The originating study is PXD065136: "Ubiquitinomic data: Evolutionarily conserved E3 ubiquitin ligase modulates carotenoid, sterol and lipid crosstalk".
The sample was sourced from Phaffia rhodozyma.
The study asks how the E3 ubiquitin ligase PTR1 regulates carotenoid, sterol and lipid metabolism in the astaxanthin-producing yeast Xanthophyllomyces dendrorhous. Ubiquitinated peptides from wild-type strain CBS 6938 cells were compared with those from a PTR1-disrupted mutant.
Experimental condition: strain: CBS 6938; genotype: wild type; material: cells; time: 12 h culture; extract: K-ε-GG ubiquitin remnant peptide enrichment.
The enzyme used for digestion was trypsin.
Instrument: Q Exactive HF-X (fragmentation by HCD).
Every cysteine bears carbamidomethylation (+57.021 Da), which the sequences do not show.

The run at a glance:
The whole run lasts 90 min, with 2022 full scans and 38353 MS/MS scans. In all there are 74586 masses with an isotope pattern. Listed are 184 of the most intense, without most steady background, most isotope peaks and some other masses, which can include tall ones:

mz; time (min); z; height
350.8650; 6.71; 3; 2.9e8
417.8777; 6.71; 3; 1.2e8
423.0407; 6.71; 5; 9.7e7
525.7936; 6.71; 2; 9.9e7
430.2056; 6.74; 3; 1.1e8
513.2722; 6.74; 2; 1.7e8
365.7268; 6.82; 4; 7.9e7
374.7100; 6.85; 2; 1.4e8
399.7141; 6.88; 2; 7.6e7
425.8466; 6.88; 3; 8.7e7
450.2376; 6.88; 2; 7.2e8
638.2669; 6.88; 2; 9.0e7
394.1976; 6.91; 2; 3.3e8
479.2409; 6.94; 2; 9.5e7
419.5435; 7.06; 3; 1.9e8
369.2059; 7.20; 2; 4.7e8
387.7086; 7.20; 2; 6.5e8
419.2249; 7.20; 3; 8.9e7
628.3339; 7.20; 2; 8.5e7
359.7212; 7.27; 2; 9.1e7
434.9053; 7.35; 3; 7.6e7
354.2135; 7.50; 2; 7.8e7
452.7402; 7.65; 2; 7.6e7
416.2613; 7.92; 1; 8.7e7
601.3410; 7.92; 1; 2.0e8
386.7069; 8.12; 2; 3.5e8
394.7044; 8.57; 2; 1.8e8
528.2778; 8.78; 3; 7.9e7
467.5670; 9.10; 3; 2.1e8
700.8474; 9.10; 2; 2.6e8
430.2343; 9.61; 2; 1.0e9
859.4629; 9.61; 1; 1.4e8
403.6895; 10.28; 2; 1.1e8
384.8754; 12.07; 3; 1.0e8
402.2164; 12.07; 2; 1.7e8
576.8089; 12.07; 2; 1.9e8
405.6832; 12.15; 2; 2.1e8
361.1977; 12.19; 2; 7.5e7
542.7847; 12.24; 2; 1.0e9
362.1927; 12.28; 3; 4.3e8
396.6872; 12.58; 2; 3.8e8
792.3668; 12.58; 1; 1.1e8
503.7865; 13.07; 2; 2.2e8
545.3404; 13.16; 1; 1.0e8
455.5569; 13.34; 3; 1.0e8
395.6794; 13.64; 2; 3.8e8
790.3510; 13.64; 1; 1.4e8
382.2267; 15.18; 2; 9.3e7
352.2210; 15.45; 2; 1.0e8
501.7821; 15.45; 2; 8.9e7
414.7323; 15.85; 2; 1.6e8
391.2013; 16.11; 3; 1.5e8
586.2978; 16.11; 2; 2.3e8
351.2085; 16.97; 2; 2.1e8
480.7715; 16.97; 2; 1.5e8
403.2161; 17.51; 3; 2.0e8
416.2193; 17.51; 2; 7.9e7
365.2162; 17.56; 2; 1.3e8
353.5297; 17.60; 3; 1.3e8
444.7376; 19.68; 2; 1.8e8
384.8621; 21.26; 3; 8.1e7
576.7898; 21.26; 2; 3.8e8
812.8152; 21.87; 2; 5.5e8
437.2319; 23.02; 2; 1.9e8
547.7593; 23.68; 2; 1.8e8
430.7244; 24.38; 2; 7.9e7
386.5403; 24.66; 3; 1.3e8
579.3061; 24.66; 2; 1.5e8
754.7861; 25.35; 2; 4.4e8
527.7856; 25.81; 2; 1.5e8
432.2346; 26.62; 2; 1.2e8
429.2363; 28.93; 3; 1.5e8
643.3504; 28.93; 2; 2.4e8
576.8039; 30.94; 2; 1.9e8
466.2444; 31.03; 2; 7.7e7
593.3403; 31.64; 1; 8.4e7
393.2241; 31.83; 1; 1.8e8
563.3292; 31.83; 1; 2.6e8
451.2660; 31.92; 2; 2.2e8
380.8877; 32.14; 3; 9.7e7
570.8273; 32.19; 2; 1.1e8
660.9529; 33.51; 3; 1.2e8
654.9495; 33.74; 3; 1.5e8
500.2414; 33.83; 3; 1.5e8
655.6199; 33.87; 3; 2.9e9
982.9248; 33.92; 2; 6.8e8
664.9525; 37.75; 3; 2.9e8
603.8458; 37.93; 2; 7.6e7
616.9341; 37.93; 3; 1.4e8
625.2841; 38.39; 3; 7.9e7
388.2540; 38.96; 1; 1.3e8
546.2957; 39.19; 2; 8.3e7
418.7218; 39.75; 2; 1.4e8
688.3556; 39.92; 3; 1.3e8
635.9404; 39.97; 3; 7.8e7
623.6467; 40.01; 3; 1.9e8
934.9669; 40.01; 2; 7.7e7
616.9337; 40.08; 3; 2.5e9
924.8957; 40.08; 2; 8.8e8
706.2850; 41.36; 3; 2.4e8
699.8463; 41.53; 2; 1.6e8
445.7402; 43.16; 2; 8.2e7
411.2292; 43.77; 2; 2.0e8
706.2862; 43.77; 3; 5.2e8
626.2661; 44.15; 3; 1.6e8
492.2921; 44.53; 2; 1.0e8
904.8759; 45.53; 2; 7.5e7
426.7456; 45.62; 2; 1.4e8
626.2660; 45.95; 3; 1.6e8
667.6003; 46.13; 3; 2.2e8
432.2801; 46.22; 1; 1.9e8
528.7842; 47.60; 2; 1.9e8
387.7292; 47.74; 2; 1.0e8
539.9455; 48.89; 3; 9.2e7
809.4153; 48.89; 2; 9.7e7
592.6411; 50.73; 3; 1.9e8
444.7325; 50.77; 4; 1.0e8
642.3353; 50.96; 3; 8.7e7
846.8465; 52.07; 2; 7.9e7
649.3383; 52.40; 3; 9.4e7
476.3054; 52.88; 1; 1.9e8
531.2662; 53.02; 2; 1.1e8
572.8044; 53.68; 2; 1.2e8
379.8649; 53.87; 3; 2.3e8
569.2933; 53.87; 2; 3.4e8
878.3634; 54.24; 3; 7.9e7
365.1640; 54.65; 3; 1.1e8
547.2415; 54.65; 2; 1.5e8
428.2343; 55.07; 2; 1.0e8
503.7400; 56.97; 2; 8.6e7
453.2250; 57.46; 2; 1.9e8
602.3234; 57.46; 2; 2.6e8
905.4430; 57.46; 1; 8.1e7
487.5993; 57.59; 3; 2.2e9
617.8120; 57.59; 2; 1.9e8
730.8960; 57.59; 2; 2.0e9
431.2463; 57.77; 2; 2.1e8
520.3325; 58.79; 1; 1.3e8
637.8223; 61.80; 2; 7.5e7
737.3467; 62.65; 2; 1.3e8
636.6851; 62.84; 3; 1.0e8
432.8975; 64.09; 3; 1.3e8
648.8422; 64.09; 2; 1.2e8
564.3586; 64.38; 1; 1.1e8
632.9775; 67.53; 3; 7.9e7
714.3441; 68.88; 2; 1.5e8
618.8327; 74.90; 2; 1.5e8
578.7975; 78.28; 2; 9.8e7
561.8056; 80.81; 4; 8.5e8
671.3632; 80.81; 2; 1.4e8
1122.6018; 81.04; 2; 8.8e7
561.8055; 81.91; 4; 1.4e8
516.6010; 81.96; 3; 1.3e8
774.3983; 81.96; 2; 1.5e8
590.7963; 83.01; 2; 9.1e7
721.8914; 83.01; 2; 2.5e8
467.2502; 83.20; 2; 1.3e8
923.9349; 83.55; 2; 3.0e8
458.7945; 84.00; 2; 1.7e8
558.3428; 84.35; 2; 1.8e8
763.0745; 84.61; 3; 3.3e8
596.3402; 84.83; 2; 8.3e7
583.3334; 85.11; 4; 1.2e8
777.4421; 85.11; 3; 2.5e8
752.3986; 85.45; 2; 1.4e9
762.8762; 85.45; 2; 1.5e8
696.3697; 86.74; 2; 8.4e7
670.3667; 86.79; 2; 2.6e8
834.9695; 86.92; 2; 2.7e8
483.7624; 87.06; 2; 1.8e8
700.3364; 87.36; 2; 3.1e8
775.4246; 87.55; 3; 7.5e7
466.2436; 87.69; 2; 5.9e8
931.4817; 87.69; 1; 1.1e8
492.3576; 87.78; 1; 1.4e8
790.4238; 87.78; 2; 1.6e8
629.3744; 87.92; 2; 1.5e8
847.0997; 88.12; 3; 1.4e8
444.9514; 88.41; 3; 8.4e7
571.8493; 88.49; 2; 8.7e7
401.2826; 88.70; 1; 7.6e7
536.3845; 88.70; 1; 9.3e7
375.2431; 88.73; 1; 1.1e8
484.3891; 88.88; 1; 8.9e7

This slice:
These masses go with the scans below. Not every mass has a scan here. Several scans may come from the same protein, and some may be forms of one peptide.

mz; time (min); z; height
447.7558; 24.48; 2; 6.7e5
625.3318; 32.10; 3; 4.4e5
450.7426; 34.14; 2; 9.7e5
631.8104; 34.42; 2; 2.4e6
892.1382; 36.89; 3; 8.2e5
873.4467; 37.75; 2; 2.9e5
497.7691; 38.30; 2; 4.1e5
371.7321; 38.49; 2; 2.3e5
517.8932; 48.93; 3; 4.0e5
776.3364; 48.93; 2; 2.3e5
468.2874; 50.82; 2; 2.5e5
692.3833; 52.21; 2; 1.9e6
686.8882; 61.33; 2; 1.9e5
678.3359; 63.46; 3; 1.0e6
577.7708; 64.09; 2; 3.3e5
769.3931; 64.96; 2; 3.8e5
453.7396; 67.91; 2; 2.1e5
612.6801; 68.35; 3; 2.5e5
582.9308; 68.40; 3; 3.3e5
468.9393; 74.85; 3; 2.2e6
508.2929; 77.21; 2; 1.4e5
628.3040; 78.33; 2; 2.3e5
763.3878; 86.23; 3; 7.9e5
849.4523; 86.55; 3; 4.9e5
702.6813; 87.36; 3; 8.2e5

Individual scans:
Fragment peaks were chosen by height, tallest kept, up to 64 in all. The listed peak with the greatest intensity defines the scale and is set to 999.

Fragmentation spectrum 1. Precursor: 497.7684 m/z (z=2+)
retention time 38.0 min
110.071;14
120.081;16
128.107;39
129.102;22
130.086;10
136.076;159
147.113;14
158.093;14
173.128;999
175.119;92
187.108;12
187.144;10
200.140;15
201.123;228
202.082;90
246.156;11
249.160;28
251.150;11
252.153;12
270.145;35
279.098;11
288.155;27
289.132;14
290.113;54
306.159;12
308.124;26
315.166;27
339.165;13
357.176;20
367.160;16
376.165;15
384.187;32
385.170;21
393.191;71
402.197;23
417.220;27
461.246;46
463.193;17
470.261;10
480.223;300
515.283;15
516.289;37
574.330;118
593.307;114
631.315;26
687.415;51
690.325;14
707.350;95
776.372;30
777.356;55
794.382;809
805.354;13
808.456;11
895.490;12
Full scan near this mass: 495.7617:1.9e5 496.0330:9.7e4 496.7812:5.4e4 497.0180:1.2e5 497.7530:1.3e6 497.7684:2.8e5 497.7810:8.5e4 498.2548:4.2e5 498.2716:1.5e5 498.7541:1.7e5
Fragment assignments:
175.119	y1
246.156	y2
461.246	y4
574.330	y5
687.415	y6
308.124	b3
158.093	y1-NH3
290.113	b3-H2O
136.076	Imm-Y
Putative peptide: GSYIINTAR, probability 99%
Source protein: Glyoxylate/hydroxypyruvate reductase (D-isomer-specific 2-hydroxy acid dehydrogenase superfamily) (A0A0F7SGK6, Phaffia rhodozyma)

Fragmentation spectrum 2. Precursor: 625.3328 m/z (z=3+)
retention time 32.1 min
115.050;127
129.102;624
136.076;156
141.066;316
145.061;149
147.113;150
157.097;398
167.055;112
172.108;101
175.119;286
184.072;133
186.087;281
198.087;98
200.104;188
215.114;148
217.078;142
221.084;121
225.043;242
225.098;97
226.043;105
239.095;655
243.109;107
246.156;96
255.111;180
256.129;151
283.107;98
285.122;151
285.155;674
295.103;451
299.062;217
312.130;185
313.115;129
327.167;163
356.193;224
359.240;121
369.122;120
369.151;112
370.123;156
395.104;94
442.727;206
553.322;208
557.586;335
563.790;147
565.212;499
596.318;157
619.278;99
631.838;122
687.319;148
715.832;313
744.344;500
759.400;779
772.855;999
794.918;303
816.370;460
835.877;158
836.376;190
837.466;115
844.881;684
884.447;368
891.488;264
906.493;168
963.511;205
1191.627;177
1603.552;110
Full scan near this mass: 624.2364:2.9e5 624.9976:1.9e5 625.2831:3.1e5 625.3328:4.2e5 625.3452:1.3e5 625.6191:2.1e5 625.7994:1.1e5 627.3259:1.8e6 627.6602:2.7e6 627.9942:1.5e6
Fragment assignments:
147.113	y1
891.488	y9
1191.627	y13
596.318	y13++
631.838	y14++
759.400	y17++
794.918	y18++
157.097	b2
285.155	b3
356.193	b4
129.102	a2
186.087	internal-AGG
200.104	internal-AAG
256.129	internal-APS
327.167	internal-APSA
Putative peptide: GVQAPSAAGGSVSASSAVNKK at M+1, probability 90%
Source protein: Translation initiation factor 4F, ribosome/mRNA-bridging subunit (EIF-4G) (A0A0F7SGR1, Phaffia rhodozyma)

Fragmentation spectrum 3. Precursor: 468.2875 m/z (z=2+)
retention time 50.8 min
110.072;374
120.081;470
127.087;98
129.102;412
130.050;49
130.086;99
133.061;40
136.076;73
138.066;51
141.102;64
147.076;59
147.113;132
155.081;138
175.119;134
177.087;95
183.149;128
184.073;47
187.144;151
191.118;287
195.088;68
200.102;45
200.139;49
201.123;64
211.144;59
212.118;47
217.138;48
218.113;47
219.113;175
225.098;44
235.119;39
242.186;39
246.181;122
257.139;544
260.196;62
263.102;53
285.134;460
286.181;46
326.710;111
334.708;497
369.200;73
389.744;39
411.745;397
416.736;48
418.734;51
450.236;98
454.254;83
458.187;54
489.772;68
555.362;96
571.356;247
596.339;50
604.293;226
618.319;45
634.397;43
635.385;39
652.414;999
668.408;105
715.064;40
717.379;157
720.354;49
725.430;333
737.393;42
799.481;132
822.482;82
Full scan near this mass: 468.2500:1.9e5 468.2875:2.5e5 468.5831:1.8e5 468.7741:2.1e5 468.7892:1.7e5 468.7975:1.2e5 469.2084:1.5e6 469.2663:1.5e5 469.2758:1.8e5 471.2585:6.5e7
Fragment assignments:
175.119	y1
571.356	y5
286.181	y5++
668.408	y6
334.708	y6++
725.430	y7
822.482	y8
411.745	y8++
211.144	b2
183.149	a2
Putative peptide: LPGPPVTVR, probability 80%
Source protein: Translation initiation factor 4F, ribosome/mRNA-bridging subunit (EIF-4G) (A0A0F7SGR1, Phaffia rhodozyma), if the peptide is right

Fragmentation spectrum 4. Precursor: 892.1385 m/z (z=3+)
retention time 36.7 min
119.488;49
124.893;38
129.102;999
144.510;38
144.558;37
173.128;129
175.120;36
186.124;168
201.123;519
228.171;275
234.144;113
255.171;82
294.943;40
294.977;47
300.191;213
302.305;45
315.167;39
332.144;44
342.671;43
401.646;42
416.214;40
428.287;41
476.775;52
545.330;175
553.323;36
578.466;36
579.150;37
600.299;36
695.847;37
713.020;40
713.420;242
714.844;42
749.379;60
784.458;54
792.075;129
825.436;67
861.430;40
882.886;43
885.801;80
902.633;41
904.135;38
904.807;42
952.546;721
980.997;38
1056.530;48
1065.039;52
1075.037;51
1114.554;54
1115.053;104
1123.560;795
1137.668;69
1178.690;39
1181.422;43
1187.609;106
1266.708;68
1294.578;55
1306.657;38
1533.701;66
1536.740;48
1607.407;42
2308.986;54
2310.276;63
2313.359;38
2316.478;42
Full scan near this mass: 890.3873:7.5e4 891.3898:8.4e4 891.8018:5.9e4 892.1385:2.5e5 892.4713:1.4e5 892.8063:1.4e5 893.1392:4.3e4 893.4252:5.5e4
Fragment assignments:
234.144	y2
545.330	y5
713.420	y7
784.458	y8
952.546	y10
476.775	y10++
1137.668	y12
1266.708	y13
1075.037	y23++
1123.560	y24++
1187.609	y25++
792.075	y25+++
201.123	b2
300.191	b3
428.287	b4
1306.657	b14
1536.740	b16
861.430	b18++
980.997	b21++
1065.039	b23++
129.102	y1-H2O
1114.554	y24-H2O++
1115.053	y24-NH3++
1056.530	b23-NH3++
173.128	a2
885.801	precursor-H2O+++
186.124	internal-GK
228.171	internal-VK
315.167	internal-EGK
416.214	internal-TEGK
Putative peptide: SLVKPSSSSSSTSATEGKPAAPAPTISK at M+1, probability 90%
Source protein: Translation initiation factor 4F, ribosome/mRNA-bridging subunit (EIF-4G) (A0A0F7SGR1, Phaffia rhodozyma)

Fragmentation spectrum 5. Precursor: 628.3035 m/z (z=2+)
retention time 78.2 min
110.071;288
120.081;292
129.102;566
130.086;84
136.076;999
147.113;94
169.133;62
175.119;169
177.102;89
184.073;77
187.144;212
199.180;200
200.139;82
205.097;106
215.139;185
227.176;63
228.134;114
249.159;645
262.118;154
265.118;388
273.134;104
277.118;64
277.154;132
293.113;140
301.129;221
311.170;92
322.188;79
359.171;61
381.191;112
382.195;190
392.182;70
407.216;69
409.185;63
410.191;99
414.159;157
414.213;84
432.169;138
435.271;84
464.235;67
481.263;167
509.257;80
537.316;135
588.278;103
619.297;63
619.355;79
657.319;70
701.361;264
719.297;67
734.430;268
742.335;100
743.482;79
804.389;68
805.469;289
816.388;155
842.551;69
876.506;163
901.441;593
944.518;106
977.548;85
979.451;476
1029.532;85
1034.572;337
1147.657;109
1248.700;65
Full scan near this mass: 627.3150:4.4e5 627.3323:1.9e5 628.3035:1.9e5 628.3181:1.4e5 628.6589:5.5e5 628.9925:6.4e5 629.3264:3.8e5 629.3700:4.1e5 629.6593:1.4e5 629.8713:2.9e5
Fragment assignments:
175.119	y1
588.278	y4
701.361	y5
816.388	y6
979.451	y7
277.154	b2
249.159	a2
619.297	precursor-H2O++
392.182	internal-IYD
136.076	Imm-Y
Putative peptide: YIYDLYYSR, probability 99%
Source protein: G10 protein (A0A0F7SHT3, Phaffia rhodozyma)

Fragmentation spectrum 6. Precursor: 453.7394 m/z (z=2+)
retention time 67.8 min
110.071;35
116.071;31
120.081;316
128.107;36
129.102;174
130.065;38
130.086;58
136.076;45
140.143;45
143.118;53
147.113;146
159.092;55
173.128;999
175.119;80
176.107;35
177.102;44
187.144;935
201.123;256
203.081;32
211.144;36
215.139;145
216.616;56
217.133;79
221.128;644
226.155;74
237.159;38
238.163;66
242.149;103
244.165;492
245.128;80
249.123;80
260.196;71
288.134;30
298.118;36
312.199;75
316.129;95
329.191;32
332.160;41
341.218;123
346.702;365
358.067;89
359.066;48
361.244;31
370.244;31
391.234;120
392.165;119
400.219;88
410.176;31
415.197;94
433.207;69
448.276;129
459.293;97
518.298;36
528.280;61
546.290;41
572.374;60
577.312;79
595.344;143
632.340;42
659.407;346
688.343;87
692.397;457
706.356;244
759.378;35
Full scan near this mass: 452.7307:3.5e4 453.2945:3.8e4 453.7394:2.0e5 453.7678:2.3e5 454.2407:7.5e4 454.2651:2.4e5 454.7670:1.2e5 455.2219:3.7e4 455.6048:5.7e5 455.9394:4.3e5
Fragment assignments:
147.113	y1
244.165	y2
391.234	y3
577.312	y4
706.356	y5
201.123	b2
129.102	y1-H2O
130.086	y1-NH3
226.155	y2-H2O
688.343	y5-H2O
173.128	a2
415.197	internal-VEW
120.081	Imm-F
159.092	Imm-W
Putative peptide: TVEWFPK, probability 99%
Source protein: Leucine carboxyl methyltransferase 1 (A0A0F7SS19, Phaffia rhodozyma)

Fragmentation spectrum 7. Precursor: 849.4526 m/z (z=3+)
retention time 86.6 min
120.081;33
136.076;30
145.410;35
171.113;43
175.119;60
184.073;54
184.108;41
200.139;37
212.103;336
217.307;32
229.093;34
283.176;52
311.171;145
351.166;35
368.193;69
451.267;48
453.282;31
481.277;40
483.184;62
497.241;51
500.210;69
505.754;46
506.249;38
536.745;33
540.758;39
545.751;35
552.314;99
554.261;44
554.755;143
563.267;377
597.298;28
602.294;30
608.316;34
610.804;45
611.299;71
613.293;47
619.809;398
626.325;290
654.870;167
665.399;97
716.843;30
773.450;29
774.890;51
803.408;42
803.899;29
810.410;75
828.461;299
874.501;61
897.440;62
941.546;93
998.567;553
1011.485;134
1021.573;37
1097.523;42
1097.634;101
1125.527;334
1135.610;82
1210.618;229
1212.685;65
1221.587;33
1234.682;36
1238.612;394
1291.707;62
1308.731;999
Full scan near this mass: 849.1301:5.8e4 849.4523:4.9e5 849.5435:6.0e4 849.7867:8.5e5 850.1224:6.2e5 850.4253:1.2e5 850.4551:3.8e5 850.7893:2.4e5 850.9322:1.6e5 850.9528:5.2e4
Fragment assignments:
175.119	y1
451.267	y3
552.314	y4
665.399	y5
828.461	y6
941.546	y7
998.567	y8
1097.634	y9
1308.731	y11
654.870	y11++
626.325	b6
810.410	b8
897.440	b9
1011.485	b10
506.249	b10++
1125.527	b11
563.267	b11++
1238.612	b12
619.809	b12++
774.890	b15++
803.408	b16++
1291.707	y11-NH3
608.316	b6-H2O
497.241	b10-H2O++
554.261	b11-H2O++
554.755	b11-NH3++
1221.587	b12-NH3
610.804	b12-H2O++
611.299	b12-NH3++
716.843	b14-NH3++
1210.618	a12
171.113	internal-GI
184.108	internal-PN-CO
212.103	internal-PN
229.093	internal-NN
311.171	internal-PNV
368.193	internal-PNVG
481.277	internal-PNVGI
500.210	internal-PSSNN
613.293	internal-PSSNNL
136.076	Imm-Y
Putative peptide: RPPSSTPSSNNLPNVGIYITYLR, probability 99%
Source protein: Related to mot2-transcriptional repressor (A0A0F7SF93, Phaffia rhodozyma)

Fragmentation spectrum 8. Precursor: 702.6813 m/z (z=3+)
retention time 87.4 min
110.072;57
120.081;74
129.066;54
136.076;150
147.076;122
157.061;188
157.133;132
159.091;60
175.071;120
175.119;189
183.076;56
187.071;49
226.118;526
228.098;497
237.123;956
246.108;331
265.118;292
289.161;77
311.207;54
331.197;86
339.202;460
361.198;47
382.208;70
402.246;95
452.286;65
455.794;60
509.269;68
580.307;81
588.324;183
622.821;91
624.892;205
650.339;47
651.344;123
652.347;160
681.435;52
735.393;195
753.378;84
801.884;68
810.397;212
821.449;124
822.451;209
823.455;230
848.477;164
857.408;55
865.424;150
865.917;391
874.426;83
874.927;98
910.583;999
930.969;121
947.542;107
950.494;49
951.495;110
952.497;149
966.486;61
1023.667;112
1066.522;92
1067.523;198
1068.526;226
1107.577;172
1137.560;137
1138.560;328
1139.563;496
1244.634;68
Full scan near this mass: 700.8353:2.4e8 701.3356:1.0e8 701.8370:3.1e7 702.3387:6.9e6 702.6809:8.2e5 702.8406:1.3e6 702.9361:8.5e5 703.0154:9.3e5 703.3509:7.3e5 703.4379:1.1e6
Fragment assignments:
175.119	y1
289.161	y2
402.246	y3
588.324	y4
735.393	y5
848.477	y6
947.542	y7
1107.577	y8
1244.634	y9
622.821	y9++
753.378	y12++
810.397	y13++
874.426	y14++
930.969	y15++
966.486	y16++
175.071	b2
246.108	b3
801.884	y13-NH3++
865.917	y14-NH3++
157.061	b2-H2O
228.098	b3-H2O
147.076	a2
110.072	Imm-H
120.081	Imm-F
159.091	Imm-W
874.927	y14++ isotope
Putative peptide: SSAIQNGGFHCVLFWINR, probability 99%
Source protein: Glyoxylate/hydroxypyruvate reductase (D-isomer-specific 2-hydroxy acid dehydrogenase superfamily) (A0A0F7SGK6, Phaffia rhodozyma)

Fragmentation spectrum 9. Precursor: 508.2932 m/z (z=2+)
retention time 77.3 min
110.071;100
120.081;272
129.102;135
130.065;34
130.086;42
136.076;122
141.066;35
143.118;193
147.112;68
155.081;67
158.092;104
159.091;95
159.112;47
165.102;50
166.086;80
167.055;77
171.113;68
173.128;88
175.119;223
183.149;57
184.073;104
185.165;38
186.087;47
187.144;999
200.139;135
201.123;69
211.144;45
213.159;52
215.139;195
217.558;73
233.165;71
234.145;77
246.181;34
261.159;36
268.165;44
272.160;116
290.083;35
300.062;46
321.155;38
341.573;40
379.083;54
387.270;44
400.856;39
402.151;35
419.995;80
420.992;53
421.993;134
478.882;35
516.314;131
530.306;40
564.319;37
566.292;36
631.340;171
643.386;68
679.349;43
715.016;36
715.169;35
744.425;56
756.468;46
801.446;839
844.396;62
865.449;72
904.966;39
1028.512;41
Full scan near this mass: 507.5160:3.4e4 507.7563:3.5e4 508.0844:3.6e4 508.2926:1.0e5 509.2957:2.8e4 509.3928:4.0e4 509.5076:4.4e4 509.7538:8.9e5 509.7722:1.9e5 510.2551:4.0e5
Fragment assignments:
175.119	y1
387.270	y3
516.314	y4
631.340	y5
744.425	y6
801.446	y7
215.139	b2
272.160	b3
158.092	y1-NH3
187.144	a2
143.118	internal-LG-CO
171.113	internal-LG
185.165	internal-LV-CO
213.159	internal-LV
Putative peptide: TLGIDELVR, probability 99%
Source protein: Leucine carboxyl methyltransferase 1 (A0A0F7SS19, Phaffia rhodozyma)

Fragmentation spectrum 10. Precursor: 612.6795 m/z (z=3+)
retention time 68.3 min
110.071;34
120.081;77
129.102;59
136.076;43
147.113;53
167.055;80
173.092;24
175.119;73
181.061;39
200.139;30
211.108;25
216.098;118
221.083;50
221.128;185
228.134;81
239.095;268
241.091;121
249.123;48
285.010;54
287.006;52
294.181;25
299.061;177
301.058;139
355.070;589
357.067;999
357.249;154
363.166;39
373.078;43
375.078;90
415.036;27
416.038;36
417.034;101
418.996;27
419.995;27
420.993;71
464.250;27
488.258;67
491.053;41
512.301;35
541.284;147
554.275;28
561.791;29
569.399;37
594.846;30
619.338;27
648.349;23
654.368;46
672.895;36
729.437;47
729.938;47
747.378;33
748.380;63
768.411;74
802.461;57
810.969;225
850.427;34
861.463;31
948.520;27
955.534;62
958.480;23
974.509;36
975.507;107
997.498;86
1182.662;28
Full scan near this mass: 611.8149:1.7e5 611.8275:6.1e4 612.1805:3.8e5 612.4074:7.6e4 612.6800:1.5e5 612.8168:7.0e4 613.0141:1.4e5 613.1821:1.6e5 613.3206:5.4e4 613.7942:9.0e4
Fragment assignments:
175.119	y1
541.284	y5
654.368	y6
768.411	y7
594.846	y11++
672.895	y12++
729.437	y13++
810.969	y14++
216.098	b2
648.349	b5
955.534	b8
1182.662	b10
802.461	y14-NH3++
110.071	Imm-H
136.076	Imm-Y
729.938	y13++ isotope
Putative peptide: SQYLRPPLINIGTHAR, probability 99%
Source protein: Leucine carboxyl methyltransferase 1 (A0A0F7SS19, Phaffia rhodozyma)

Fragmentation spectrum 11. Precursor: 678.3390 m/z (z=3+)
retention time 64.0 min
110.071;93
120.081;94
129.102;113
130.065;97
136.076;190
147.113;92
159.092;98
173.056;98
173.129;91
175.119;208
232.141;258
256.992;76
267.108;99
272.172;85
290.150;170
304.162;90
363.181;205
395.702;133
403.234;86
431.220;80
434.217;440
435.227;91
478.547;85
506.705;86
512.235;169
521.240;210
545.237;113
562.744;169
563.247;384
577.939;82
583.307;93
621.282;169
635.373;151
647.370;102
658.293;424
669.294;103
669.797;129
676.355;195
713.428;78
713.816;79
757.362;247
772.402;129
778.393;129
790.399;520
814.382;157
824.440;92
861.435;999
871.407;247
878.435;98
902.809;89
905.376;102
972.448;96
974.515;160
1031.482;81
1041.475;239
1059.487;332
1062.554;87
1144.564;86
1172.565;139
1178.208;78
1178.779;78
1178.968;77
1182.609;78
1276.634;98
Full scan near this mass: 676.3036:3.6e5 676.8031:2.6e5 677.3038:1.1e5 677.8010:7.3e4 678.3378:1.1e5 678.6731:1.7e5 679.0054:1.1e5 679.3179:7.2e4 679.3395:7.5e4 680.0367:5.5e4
Fragment assignments:
175.119	y1
232.141	y2
363.181	y3
434.217	y4
676.355	y5
790.399	y6
395.702	y6++
861.435	y7
431.220	y7++
974.515	y8
1276.634	y12
658.293	b5
757.362	b6
814.382	b7
871.407	b8
972.448	b9
1059.487	b10
1172.565	b11
1041.475	b10-H2O
521.240	b10-H2O++
1031.482	a10
159.092	Imm-W
Putative peptide: RGEWEVGGTSIANK(gg)AMGR, probability 99%
Source protein: Glyoxylate/hydroxypyruvate reductase (D-isomer-specific 2-hydroxy acid dehydrogenase superfamily) (A0A0F7SGK6, Phaffia rhodozyma)

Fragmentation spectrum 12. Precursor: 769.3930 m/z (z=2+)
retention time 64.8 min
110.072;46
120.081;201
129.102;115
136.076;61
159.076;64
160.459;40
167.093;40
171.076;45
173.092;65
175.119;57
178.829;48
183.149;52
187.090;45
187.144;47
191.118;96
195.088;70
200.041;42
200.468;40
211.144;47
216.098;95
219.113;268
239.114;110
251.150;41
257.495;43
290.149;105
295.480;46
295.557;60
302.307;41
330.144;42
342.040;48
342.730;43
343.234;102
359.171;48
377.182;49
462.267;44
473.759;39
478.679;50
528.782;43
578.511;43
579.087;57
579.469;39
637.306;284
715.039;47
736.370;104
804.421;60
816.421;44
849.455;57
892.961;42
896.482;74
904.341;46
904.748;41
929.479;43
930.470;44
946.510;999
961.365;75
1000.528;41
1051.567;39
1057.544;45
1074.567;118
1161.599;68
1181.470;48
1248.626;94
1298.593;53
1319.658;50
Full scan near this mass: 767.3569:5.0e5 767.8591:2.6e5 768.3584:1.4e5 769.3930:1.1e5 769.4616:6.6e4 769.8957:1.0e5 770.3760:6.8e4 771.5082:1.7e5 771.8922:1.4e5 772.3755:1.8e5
Fragment assignments:
175.119	y1
637.306	y6
736.370	y7
849.455	y8
946.510	y9
473.759	y9++
1074.567	y10
1161.599	y11
1248.626	y12
1319.658	y13
219.113	b2
290.149	b3
377.182	b4
929.479	y9-NH3
1057.544	y10-NH3
528.782	y10-H2O++
359.171	b4-H2O
191.118	a2
159.076	internal-AS
183.149	internal-PL-CO
211.144	internal-PL
216.098	internal-SQ
120.081	Imm-F
Putative peptide: FAASSQPLVGGNSFR, probability 99%
Source protein: Translation initiation factor 4F, ribosome/mRNA-bridging subunit (EIF-4G) (A0A0F7SGR1, Phaffia rhodozyma)

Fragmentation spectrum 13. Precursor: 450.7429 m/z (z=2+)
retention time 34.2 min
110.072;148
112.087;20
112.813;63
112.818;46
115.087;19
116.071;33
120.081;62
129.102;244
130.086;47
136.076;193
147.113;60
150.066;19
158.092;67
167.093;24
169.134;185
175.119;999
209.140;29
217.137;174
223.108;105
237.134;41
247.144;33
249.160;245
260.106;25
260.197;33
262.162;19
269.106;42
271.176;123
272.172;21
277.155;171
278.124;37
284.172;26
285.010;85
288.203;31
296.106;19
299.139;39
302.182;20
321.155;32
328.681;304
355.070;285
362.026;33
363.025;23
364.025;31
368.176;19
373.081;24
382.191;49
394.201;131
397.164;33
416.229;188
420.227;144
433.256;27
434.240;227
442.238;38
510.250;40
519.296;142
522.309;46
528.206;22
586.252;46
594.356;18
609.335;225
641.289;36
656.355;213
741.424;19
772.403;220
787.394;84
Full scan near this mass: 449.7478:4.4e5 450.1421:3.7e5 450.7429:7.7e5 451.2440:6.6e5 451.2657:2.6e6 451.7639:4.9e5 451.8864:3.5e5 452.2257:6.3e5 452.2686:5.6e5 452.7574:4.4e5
Fragment assignments:
147.113	y1
260.197	y2
420.227	y3
519.296	y4
656.355	y5
328.681	y5++
787.394	y6
394.201	y6++
382.191	b3
641.289	b5
129.102	y1-H2O
130.086	y1-NH3
217.137	a2
368.176	internal-MHV
397.164	internal-HVC
510.250	internal-HVCI
528.206	internal-MHVC
110.072	Imm-H
Putative peptide: IMHVCIK, probability 99%
Source protein: Translation initiation factor 4F, ribosome/mRNA-bridging subunit (EIF-4G) (A0A0F7SGR1, Phaffia rhodozyma)

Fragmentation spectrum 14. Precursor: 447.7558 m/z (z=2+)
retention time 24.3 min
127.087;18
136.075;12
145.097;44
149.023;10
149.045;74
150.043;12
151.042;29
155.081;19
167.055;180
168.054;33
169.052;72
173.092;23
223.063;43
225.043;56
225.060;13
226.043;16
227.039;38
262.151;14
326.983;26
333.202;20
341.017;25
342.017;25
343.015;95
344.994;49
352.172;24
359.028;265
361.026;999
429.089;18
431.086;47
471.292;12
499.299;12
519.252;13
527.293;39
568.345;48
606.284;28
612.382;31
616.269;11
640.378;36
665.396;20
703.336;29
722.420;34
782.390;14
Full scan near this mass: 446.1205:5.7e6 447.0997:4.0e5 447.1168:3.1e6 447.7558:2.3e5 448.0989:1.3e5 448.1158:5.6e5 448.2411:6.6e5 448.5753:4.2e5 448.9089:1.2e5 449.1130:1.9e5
Fragment assignments:
471.292	y5
568.345	y6
665.396	y7
333.202	y7++
722.420	y8
173.092	b2
155.081	b2-H2O
145.097	a2
Putative peptide: TAGPPPGLGK, probability 90%
Source protein: Related to mot2-transcriptional repressor (A0A0F7SF93, Phaffia rhodozyma)

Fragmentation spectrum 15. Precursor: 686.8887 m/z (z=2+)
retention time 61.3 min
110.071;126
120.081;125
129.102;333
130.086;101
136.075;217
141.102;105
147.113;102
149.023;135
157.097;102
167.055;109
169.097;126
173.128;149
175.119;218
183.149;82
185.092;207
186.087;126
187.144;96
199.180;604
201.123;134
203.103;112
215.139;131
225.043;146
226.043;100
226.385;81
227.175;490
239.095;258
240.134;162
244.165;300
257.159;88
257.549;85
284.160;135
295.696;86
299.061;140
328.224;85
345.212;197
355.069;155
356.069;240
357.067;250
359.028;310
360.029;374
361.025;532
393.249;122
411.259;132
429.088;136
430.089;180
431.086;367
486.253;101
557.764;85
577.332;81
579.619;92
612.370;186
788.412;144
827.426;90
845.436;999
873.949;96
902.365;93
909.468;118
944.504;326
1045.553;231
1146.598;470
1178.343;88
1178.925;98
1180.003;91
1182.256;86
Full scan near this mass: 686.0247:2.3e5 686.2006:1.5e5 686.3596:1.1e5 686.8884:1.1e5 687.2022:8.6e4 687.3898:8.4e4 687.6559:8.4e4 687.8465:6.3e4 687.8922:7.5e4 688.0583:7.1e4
Fragment assignments:
147.113	y1
244.165	y2
345.212	y3
788.412	y7
845.436	y8
944.504	y9
1045.553	y10
1146.598	y11
227.175	b2
328.224	b3
129.102	y1-H2O
130.086	y1-NH3
827.426	y8-H2O
411.259	b4-H2O
199.180	a2
Putative peptide: LLTTVGSQLDTPK, probability 99%
Source protein: Translation initiation factor 4F, ribosome/mRNA-bridging subunit (EIF-4G) (A0A0F7SGR1, Phaffia rhodozyma)

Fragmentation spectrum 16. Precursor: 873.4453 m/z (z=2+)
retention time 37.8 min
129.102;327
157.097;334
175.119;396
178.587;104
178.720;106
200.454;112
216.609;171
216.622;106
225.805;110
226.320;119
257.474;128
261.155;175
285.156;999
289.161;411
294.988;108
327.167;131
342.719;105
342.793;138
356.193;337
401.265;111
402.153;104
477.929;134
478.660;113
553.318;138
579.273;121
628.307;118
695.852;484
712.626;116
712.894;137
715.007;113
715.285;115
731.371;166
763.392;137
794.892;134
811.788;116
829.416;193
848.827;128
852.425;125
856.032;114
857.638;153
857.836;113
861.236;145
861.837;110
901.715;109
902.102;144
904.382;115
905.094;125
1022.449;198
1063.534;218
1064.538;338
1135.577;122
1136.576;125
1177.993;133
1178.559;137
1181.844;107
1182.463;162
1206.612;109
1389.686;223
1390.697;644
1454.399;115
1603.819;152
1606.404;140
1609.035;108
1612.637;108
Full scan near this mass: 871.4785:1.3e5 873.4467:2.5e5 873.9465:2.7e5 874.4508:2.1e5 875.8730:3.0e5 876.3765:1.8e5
Fragment assignments:
261.155	y2
763.392	y8
1063.534	y12
1389.686	y16
794.892	y18++
157.097	b2
285.156	b3
356.193	b4
129.102	a2
327.167	internal-APSA
1064.538	y12 isotope
1390.697	y16 isotope
Putative peptide: GVQAPSAAGGSVSASSAVNK at M+1, probability 60%
Source protein: Translation initiation factor 4F, ribosome/mRNA-bridging subunit (EIF-4G) (A0A0F7SGR1, Phaffia rhodozyma), if the peptide is right

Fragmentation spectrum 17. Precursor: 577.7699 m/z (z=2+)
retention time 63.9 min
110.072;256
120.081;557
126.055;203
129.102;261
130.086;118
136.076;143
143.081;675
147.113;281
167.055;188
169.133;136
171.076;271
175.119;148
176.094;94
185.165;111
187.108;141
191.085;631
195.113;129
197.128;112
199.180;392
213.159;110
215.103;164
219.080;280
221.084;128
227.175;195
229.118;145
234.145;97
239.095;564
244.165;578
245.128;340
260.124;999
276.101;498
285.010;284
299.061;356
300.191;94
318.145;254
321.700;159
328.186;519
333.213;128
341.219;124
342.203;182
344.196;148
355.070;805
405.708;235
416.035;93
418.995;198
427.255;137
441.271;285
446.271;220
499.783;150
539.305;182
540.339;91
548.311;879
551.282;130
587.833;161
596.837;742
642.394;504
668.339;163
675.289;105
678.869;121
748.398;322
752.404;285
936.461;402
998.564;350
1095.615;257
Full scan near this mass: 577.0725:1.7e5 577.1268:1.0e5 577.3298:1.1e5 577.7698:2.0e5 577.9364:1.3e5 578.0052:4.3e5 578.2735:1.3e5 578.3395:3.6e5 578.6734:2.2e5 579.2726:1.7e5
Fragment assignments:
147.113	y1
244.165	y2
748.398	y8
936.461	y10
219.080	b2
276.101	b3
129.102	y1-H2O
130.086	y1-NH3
191.085	a2
120.081	Imm-F
Putative peptide: SMGMGSFGGVPK, probability 80%
Source protein: Translation initiation factor 4F, ribosome/mRNA-bridging subunit (EIF-4G) (A0A0F7SGR1, Phaffia rhodozyma), if the peptide is right

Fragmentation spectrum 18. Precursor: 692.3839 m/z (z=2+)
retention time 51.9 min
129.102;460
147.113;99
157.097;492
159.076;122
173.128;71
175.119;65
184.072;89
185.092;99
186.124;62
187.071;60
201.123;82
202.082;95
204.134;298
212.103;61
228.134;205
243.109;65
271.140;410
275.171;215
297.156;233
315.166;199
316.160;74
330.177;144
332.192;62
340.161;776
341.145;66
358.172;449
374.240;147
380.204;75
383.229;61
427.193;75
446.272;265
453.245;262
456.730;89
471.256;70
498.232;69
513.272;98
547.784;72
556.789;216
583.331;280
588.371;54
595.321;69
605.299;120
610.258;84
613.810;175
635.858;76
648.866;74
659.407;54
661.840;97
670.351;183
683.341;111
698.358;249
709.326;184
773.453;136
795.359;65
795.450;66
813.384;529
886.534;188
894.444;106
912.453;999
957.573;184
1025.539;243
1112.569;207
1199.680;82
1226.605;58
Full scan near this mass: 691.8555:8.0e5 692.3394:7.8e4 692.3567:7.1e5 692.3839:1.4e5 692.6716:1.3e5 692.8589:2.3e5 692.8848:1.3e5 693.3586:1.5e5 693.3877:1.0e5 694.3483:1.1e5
Fragment assignments:
147.113	y1
204.134	y2
275.171	y3
374.240	y4
588.371	y6
659.407	y7
773.453	y8
886.534	y9
957.573	y10
1199.680	y12
648.866	y13++
185.092	b2
427.193	b4
498.232	b5
129.102	y1-H2O
186.124	y2-H2O
157.097	a2
271.140	a3
228.134	internal-VAG
340.161	internal-PNQ
Putative peptide: SPNQALNATIVAGK, probability 99%
Source protein: Translation initiation factor 4F, ribosome/mRNA-bridging subunit (EIF-4G) (A0A0F7SGR1, Phaffia rhodozyma)

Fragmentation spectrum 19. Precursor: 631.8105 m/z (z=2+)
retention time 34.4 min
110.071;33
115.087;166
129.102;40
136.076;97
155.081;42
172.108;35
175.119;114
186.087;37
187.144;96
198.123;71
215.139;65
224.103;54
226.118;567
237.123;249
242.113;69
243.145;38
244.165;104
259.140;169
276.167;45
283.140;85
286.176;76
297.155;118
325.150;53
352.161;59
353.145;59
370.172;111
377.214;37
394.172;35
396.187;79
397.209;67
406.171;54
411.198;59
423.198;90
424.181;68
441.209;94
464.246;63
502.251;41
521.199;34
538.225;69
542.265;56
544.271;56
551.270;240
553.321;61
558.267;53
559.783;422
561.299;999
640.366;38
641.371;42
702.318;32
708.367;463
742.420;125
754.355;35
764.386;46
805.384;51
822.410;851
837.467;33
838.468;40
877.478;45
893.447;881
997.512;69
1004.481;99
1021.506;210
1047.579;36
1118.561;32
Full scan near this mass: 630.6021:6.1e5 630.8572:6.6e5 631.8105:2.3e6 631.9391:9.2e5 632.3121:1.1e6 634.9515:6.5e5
Fragment assignments:
175.119	y1
276.167	y2
377.214	y3
464.246	y4
561.299	y5
708.367	y6
822.410	y7
893.447	y8
1021.506	y9
1118.561	y10
559.783	y10++
242.113	b3
370.172	b4
441.209	b5
702.318	b7
259.140	y2-NH3
544.271	y5-NH3
805.384	y7-NH3
1004.481	y9-NH3
502.251	y9-H2O++
551.270	y10-NH3++
224.103	b3-H2O
352.161	b4-H2O
353.145	b4-NH3
423.198	b5-H2O
424.181	b5-NH3
538.225	b6-NH3
155.081	internal-GP
186.087	internal-AN
198.123	internal-PQ-CO
226.118	internal-PQ
283.140	internal-GPQ
297.155	internal-PQA
411.198	internal-PQAN
558.267	internal-PQANF
Putative peptide: SGPQANFPSTTR, probability 99%
Source protein: Translation initiation factor 4F, ribosome/mRNA-bridging subunit (EIF-4G) (A0A0F7SGR1, Phaffia rhodozyma)

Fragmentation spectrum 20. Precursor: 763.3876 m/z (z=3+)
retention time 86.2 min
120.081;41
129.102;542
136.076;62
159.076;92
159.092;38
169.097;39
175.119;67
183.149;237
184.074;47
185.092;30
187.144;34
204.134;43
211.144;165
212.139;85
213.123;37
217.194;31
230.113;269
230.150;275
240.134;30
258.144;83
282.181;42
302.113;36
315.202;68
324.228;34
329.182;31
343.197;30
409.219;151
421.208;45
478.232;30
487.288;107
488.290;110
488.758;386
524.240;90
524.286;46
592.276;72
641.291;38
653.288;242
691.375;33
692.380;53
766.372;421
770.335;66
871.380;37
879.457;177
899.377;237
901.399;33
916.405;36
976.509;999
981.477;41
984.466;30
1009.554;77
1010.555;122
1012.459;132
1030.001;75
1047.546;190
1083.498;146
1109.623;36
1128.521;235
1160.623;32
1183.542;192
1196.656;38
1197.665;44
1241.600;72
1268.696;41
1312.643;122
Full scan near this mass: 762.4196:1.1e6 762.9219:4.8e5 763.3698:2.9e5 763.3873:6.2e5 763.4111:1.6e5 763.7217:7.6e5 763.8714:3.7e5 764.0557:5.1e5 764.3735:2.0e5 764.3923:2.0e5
Fragment assignments:
175.119	y1
409.219	y3
653.288	y5
766.372	y6
879.457	y7
976.509	y8
488.758	y8++
1047.546	y9
1160.623	y10
981.477	y17++
1030.001	y18++
230.150	b2
1128.521	b10
1241.600	b11
1312.643	b12
212.139	b2-H2O
213.123	b2-NH3
169.097	internal-AP
183.149	internal-PI-CO
211.144	internal-PI
282.181	internal-IAP
324.228	internal-PIL
421.208	internal-PPPE
478.232	internal-PPPEG
641.291	internal-PPPEGY
136.076	Imm-Y
Putative peptide: TKPPPEGYEEIAPILEDYAR, probability 99%
Source protein: G10 protein (A0A0F7SHT3, Phaffia rhodozyma)
Likely interfering peptide: TGVASVGFIGFPSVGK/2 at m/z 761.92, with b2 159.076, y2 204.134, b3 258.144, b4 329.182, y5 487.288, y7 691.375

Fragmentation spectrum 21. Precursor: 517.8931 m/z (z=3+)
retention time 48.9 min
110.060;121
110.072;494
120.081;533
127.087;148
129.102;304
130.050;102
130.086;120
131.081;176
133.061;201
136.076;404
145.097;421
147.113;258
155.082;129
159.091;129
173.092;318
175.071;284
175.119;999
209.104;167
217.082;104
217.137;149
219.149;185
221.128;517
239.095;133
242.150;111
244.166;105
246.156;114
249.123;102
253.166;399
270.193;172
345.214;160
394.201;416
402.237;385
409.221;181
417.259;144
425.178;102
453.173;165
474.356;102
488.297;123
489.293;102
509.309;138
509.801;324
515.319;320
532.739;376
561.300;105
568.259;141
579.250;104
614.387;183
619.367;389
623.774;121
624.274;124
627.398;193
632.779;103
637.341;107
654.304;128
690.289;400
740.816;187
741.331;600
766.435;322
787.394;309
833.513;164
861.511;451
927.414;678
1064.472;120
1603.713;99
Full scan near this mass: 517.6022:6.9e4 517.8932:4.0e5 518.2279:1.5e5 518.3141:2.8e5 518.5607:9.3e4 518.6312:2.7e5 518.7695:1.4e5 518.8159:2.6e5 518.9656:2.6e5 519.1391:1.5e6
Fragment assignments:
175.119	y1
246.156	y2
409.221	y3
654.304	y5
741.331	y6
927.414	y7
1064.472	y8
532.739	y8++
568.259	y9++
632.779	y10++
690.289	y11++
740.816	y12++
173.092	b2
623.774	y10-H2O++
155.082	b2-H2O
145.097	a2
453.173	internal-DEAH
110.072	Imm-H
136.076	Imm-Y
159.091	Imm-W
624.274	y10-H2O++ isotope
Putative peptide: ATDEAHWSNMYAR, probability 99%
Source protein: Translation initiation factor 4F, ribosome/mRNA-bridging subunit (EIF-4G) (A0A0F7SGR1, Phaffia rhodozyma)
Likely interfering peptide: LRFPLPHR/2 at m/z 518.31, with b2 270.193, b3 417.259, y5 619.367, b5 627.398, y6 766.435, b7 861.511

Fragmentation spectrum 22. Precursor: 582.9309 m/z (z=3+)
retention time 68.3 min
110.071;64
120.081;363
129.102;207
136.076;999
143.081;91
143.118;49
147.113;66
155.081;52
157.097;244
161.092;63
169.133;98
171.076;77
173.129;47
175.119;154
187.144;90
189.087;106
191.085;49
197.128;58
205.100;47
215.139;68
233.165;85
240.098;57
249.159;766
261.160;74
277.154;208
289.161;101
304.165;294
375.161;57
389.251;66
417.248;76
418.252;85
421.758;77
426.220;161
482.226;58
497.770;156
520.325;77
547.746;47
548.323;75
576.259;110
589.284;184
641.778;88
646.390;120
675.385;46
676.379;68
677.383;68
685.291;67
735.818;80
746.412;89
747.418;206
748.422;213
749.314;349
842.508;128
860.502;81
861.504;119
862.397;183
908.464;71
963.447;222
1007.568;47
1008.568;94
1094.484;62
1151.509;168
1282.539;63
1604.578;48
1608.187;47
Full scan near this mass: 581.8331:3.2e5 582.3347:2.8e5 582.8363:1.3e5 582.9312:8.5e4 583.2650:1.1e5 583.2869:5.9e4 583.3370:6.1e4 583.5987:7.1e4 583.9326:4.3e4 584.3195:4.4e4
Fragment assignments:
175.119	y1
289.161	y2
426.220	y3
589.284	y4
749.314	y5
375.161	y5++
862.397	y6
963.447	y7
482.226	y7++
1094.484	y8
547.746	y8++
1151.509	y9
576.259	y9++
1282.539	y10
641.778	y10++
685.291	y11++
735.818	y12++
277.154	b2
205.100	y3-NH3++
249.159	a2
161.092	internal-TS-CO
171.076	internal-TS-H2O
187.144	internal-LT-CO
189.087	internal-TS
197.128	internal-LT-H2O
215.139	internal-LT
110.071	Imm-H
136.076	Imm-Y
Putative peptide: YLTSMGMTICYHNR, probability 99%
Source protein: Glyoxylate/hydroxypyruvate reductase (D-isomer-specific 2-hydroxy acid dehydrogenase superfamily) (A0A0F7SGK6, Phaffia rhodozyma)

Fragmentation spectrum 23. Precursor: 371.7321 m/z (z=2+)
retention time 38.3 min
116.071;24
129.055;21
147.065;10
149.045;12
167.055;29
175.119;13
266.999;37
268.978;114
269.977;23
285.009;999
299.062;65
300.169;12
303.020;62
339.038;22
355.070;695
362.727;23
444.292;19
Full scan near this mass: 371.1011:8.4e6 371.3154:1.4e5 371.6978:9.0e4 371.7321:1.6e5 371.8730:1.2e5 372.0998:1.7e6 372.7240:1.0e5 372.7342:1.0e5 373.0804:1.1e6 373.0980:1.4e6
Fragment assignments:
175.119	y1
444.292	y4
362.727	precursor-H2O++
Putative peptide: QGLGLVR, probability 90%
Source protein: Translation initiation factor 4F, ribosome/mRNA-bridging subunit (EIF-4G) (A0A0F7SGR1, Phaffia rhodozyma)

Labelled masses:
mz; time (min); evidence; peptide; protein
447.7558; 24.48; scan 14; TAGPPPGLGK; Related to mot2-transcriptional repressor (A0A0F7SF93)
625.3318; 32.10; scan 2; GVQAPSAAGGSVSASSAVNKK at M+1; Translation initiation factor 4F, ribosome/mRNA-bridging subunit (EIF-4G) (A0A0F7SGR1)
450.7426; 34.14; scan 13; IMHVCIK; Translation initiation factor 4F, ribosome/mRNA-bridging subunit (EIF-4G) (A0A0F7SGR1)
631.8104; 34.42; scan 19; SGPQANFPSTTR; Translation initiation factor 4F, ribosome/mRNA-bridging subunit (EIF-4G) (A0A0F7SGR1)
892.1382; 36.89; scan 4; SLVKPSSSSSSTSATEGKPAAPAPTISK at M+1; Translation initiation factor 4F, ribosome/mRNA-bridging subunit (EIF-4G) (A0A0F7SGR1)
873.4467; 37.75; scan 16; GVQAPSAAGGSVSASSAVNK at M+1 (uncertain); Translation initiation factor 4F, ribosome/mRNA-bridging subunit (EIF-4G) (A0A0F7SGR1), if the peptide is right
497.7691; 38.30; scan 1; GSYIINTAR; Glyoxylate/hydroxypyruvate reductase (D-isomer-specific 2-hydroxy acid dehydrogenase superfamily) (A0A0F7SGK6)
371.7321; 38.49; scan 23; QGLGLVR; Translation initiation factor 4F, ribosome/mRNA-bridging subunit (EIF-4G) (A0A0F7SGR1)
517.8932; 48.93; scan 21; ATDEAHWSNMYAR; Translation initiation factor 4F, ribosome/mRNA-bridging subunit (EIF-4G) (A0A0F7SGR1)
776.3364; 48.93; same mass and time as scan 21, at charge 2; ATDEAHWSNMYAR; Translation initiation factor 4F, ribosome/mRNA-bridging subunit (EIF-4G) (A0A0F7SGR1)
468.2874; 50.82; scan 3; LPGPPVTVR (uncertain); Translation initiation factor 4F, ribosome/mRNA-bridging subunit (EIF-4G) (A0A0F7SGR1), if the peptide is right
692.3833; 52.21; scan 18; SPNQALNATIVAGK; Translation initiation factor 4F, ribosome/mRNA-bridging subunit (EIF-4G) (A0A0F7SGR1)
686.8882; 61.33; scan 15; LLTTVGSQLDTPK; Translation initiation factor 4F, ribosome/mRNA-bridging subunit (EIF-4G) (A0A0F7SGR1)
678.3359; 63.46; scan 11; RGEWEVGGTSIANK(gg)AMGR; Glyoxylate/hydroxypyruvate reductase (D-isomer-specific 2-hydroxy acid dehydrogenase superfamily) (A0A0F7SGK6)
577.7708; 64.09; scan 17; SMGMGSFGGVPK (uncertain); Translation initiation factor 4F, ribosome/mRNA-bridging subunit (EIF-4G) (A0A0F7SGR1), if the peptide is right
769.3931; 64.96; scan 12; FAASSQPLVGGNSFR; Translation initiation factor 4F, ribosome/mRNA-bridging subunit (EIF-4G) (A0A0F7SGR1)
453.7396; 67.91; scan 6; TVEWFPK; Leucine carboxyl methyltransferase 1 (A0A0F7SS19)
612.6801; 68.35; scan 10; SQYLRPPLINIGTHAR; Leucine carboxyl methyltransferase 1 (A0A0F7SS19)
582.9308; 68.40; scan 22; YLTSMGMTICYHNR; Glyoxylate/hydroxypyruvate reductase (D-isomer-specific 2-hydroxy acid dehydrogenase superfamily) (A0A0F7SGK6)
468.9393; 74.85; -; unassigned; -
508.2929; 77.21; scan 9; TLGIDELVR; Leucine carboxyl methyltransferase 1 (A0A0F7SS19)
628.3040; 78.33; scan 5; YIYDLYYSR; G10 protein (A0A0F7SHT3)
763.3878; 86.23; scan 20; TKPPPEGYEEIAPILEDYAR; G10 protein (A0A0F7SHT3)
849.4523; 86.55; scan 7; RPPSSTPSSNNLPNVGIYITYLR; Related to mot2-transcriptional repressor (A0A0F7SF93)
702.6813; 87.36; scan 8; SSAIQNGGFHCVLFWINR; Glyoxylate/hydroxypyruvate reductase (D-isomer-specific 2-hydroxy acid dehydrogenase superfamily) (A0A0F7SGK6)

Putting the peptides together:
- Scans 1, 8, 11 and 22: 4 peptides of Glyoxylate/hydroxypyruvate reductase (D-isomer-specific 2-hydroxy acid dehydrogenase superfamily) (A0A0F7SGK6, Phaffia rhodozyma). These scans cover residues 49-66, 151-168, 190-203 and 255-263 of its 348 residues.
- Scans 2, 4, 12, 13, 15, 18, 19, 21 and 23: 9 peptides of Translation initiation factor 4F, ribosome/mRNA-bridging subunit (EIF-4G) (A0A0F7SGR1, Phaffia rhodozyma). These scans cover residues 88-108, 569-596, 855-868, 918-929, 954-968, 1102-1114, 1231-1237, 1252-1258 and 1278-1290 of its 1692 residues. Scans 3, 16 and 17 may belong here too.
- Scans 5 and 20: 2 peptides of G10 protein (A0A0F7SHT3, Phaffia rhodozyma). These scans cover residues 21-40 and 72-80 of its 160 residues.
- Scans 6, 9 and 10: 3 peptides of Leucine carboxyl methyltransferase 1 (A0A0F7SS19, Phaffia rhodozyma). These scans cover residues 64-88 and 194-200 of its 328 residues.
- Scans 7 and 14: 2 peptides of Related to mot2-transcriptional repressor (A0A0F7SF93, Phaffia rhodozyma). These scans cover residues 186-208 and 392-401 of its 1820 residues.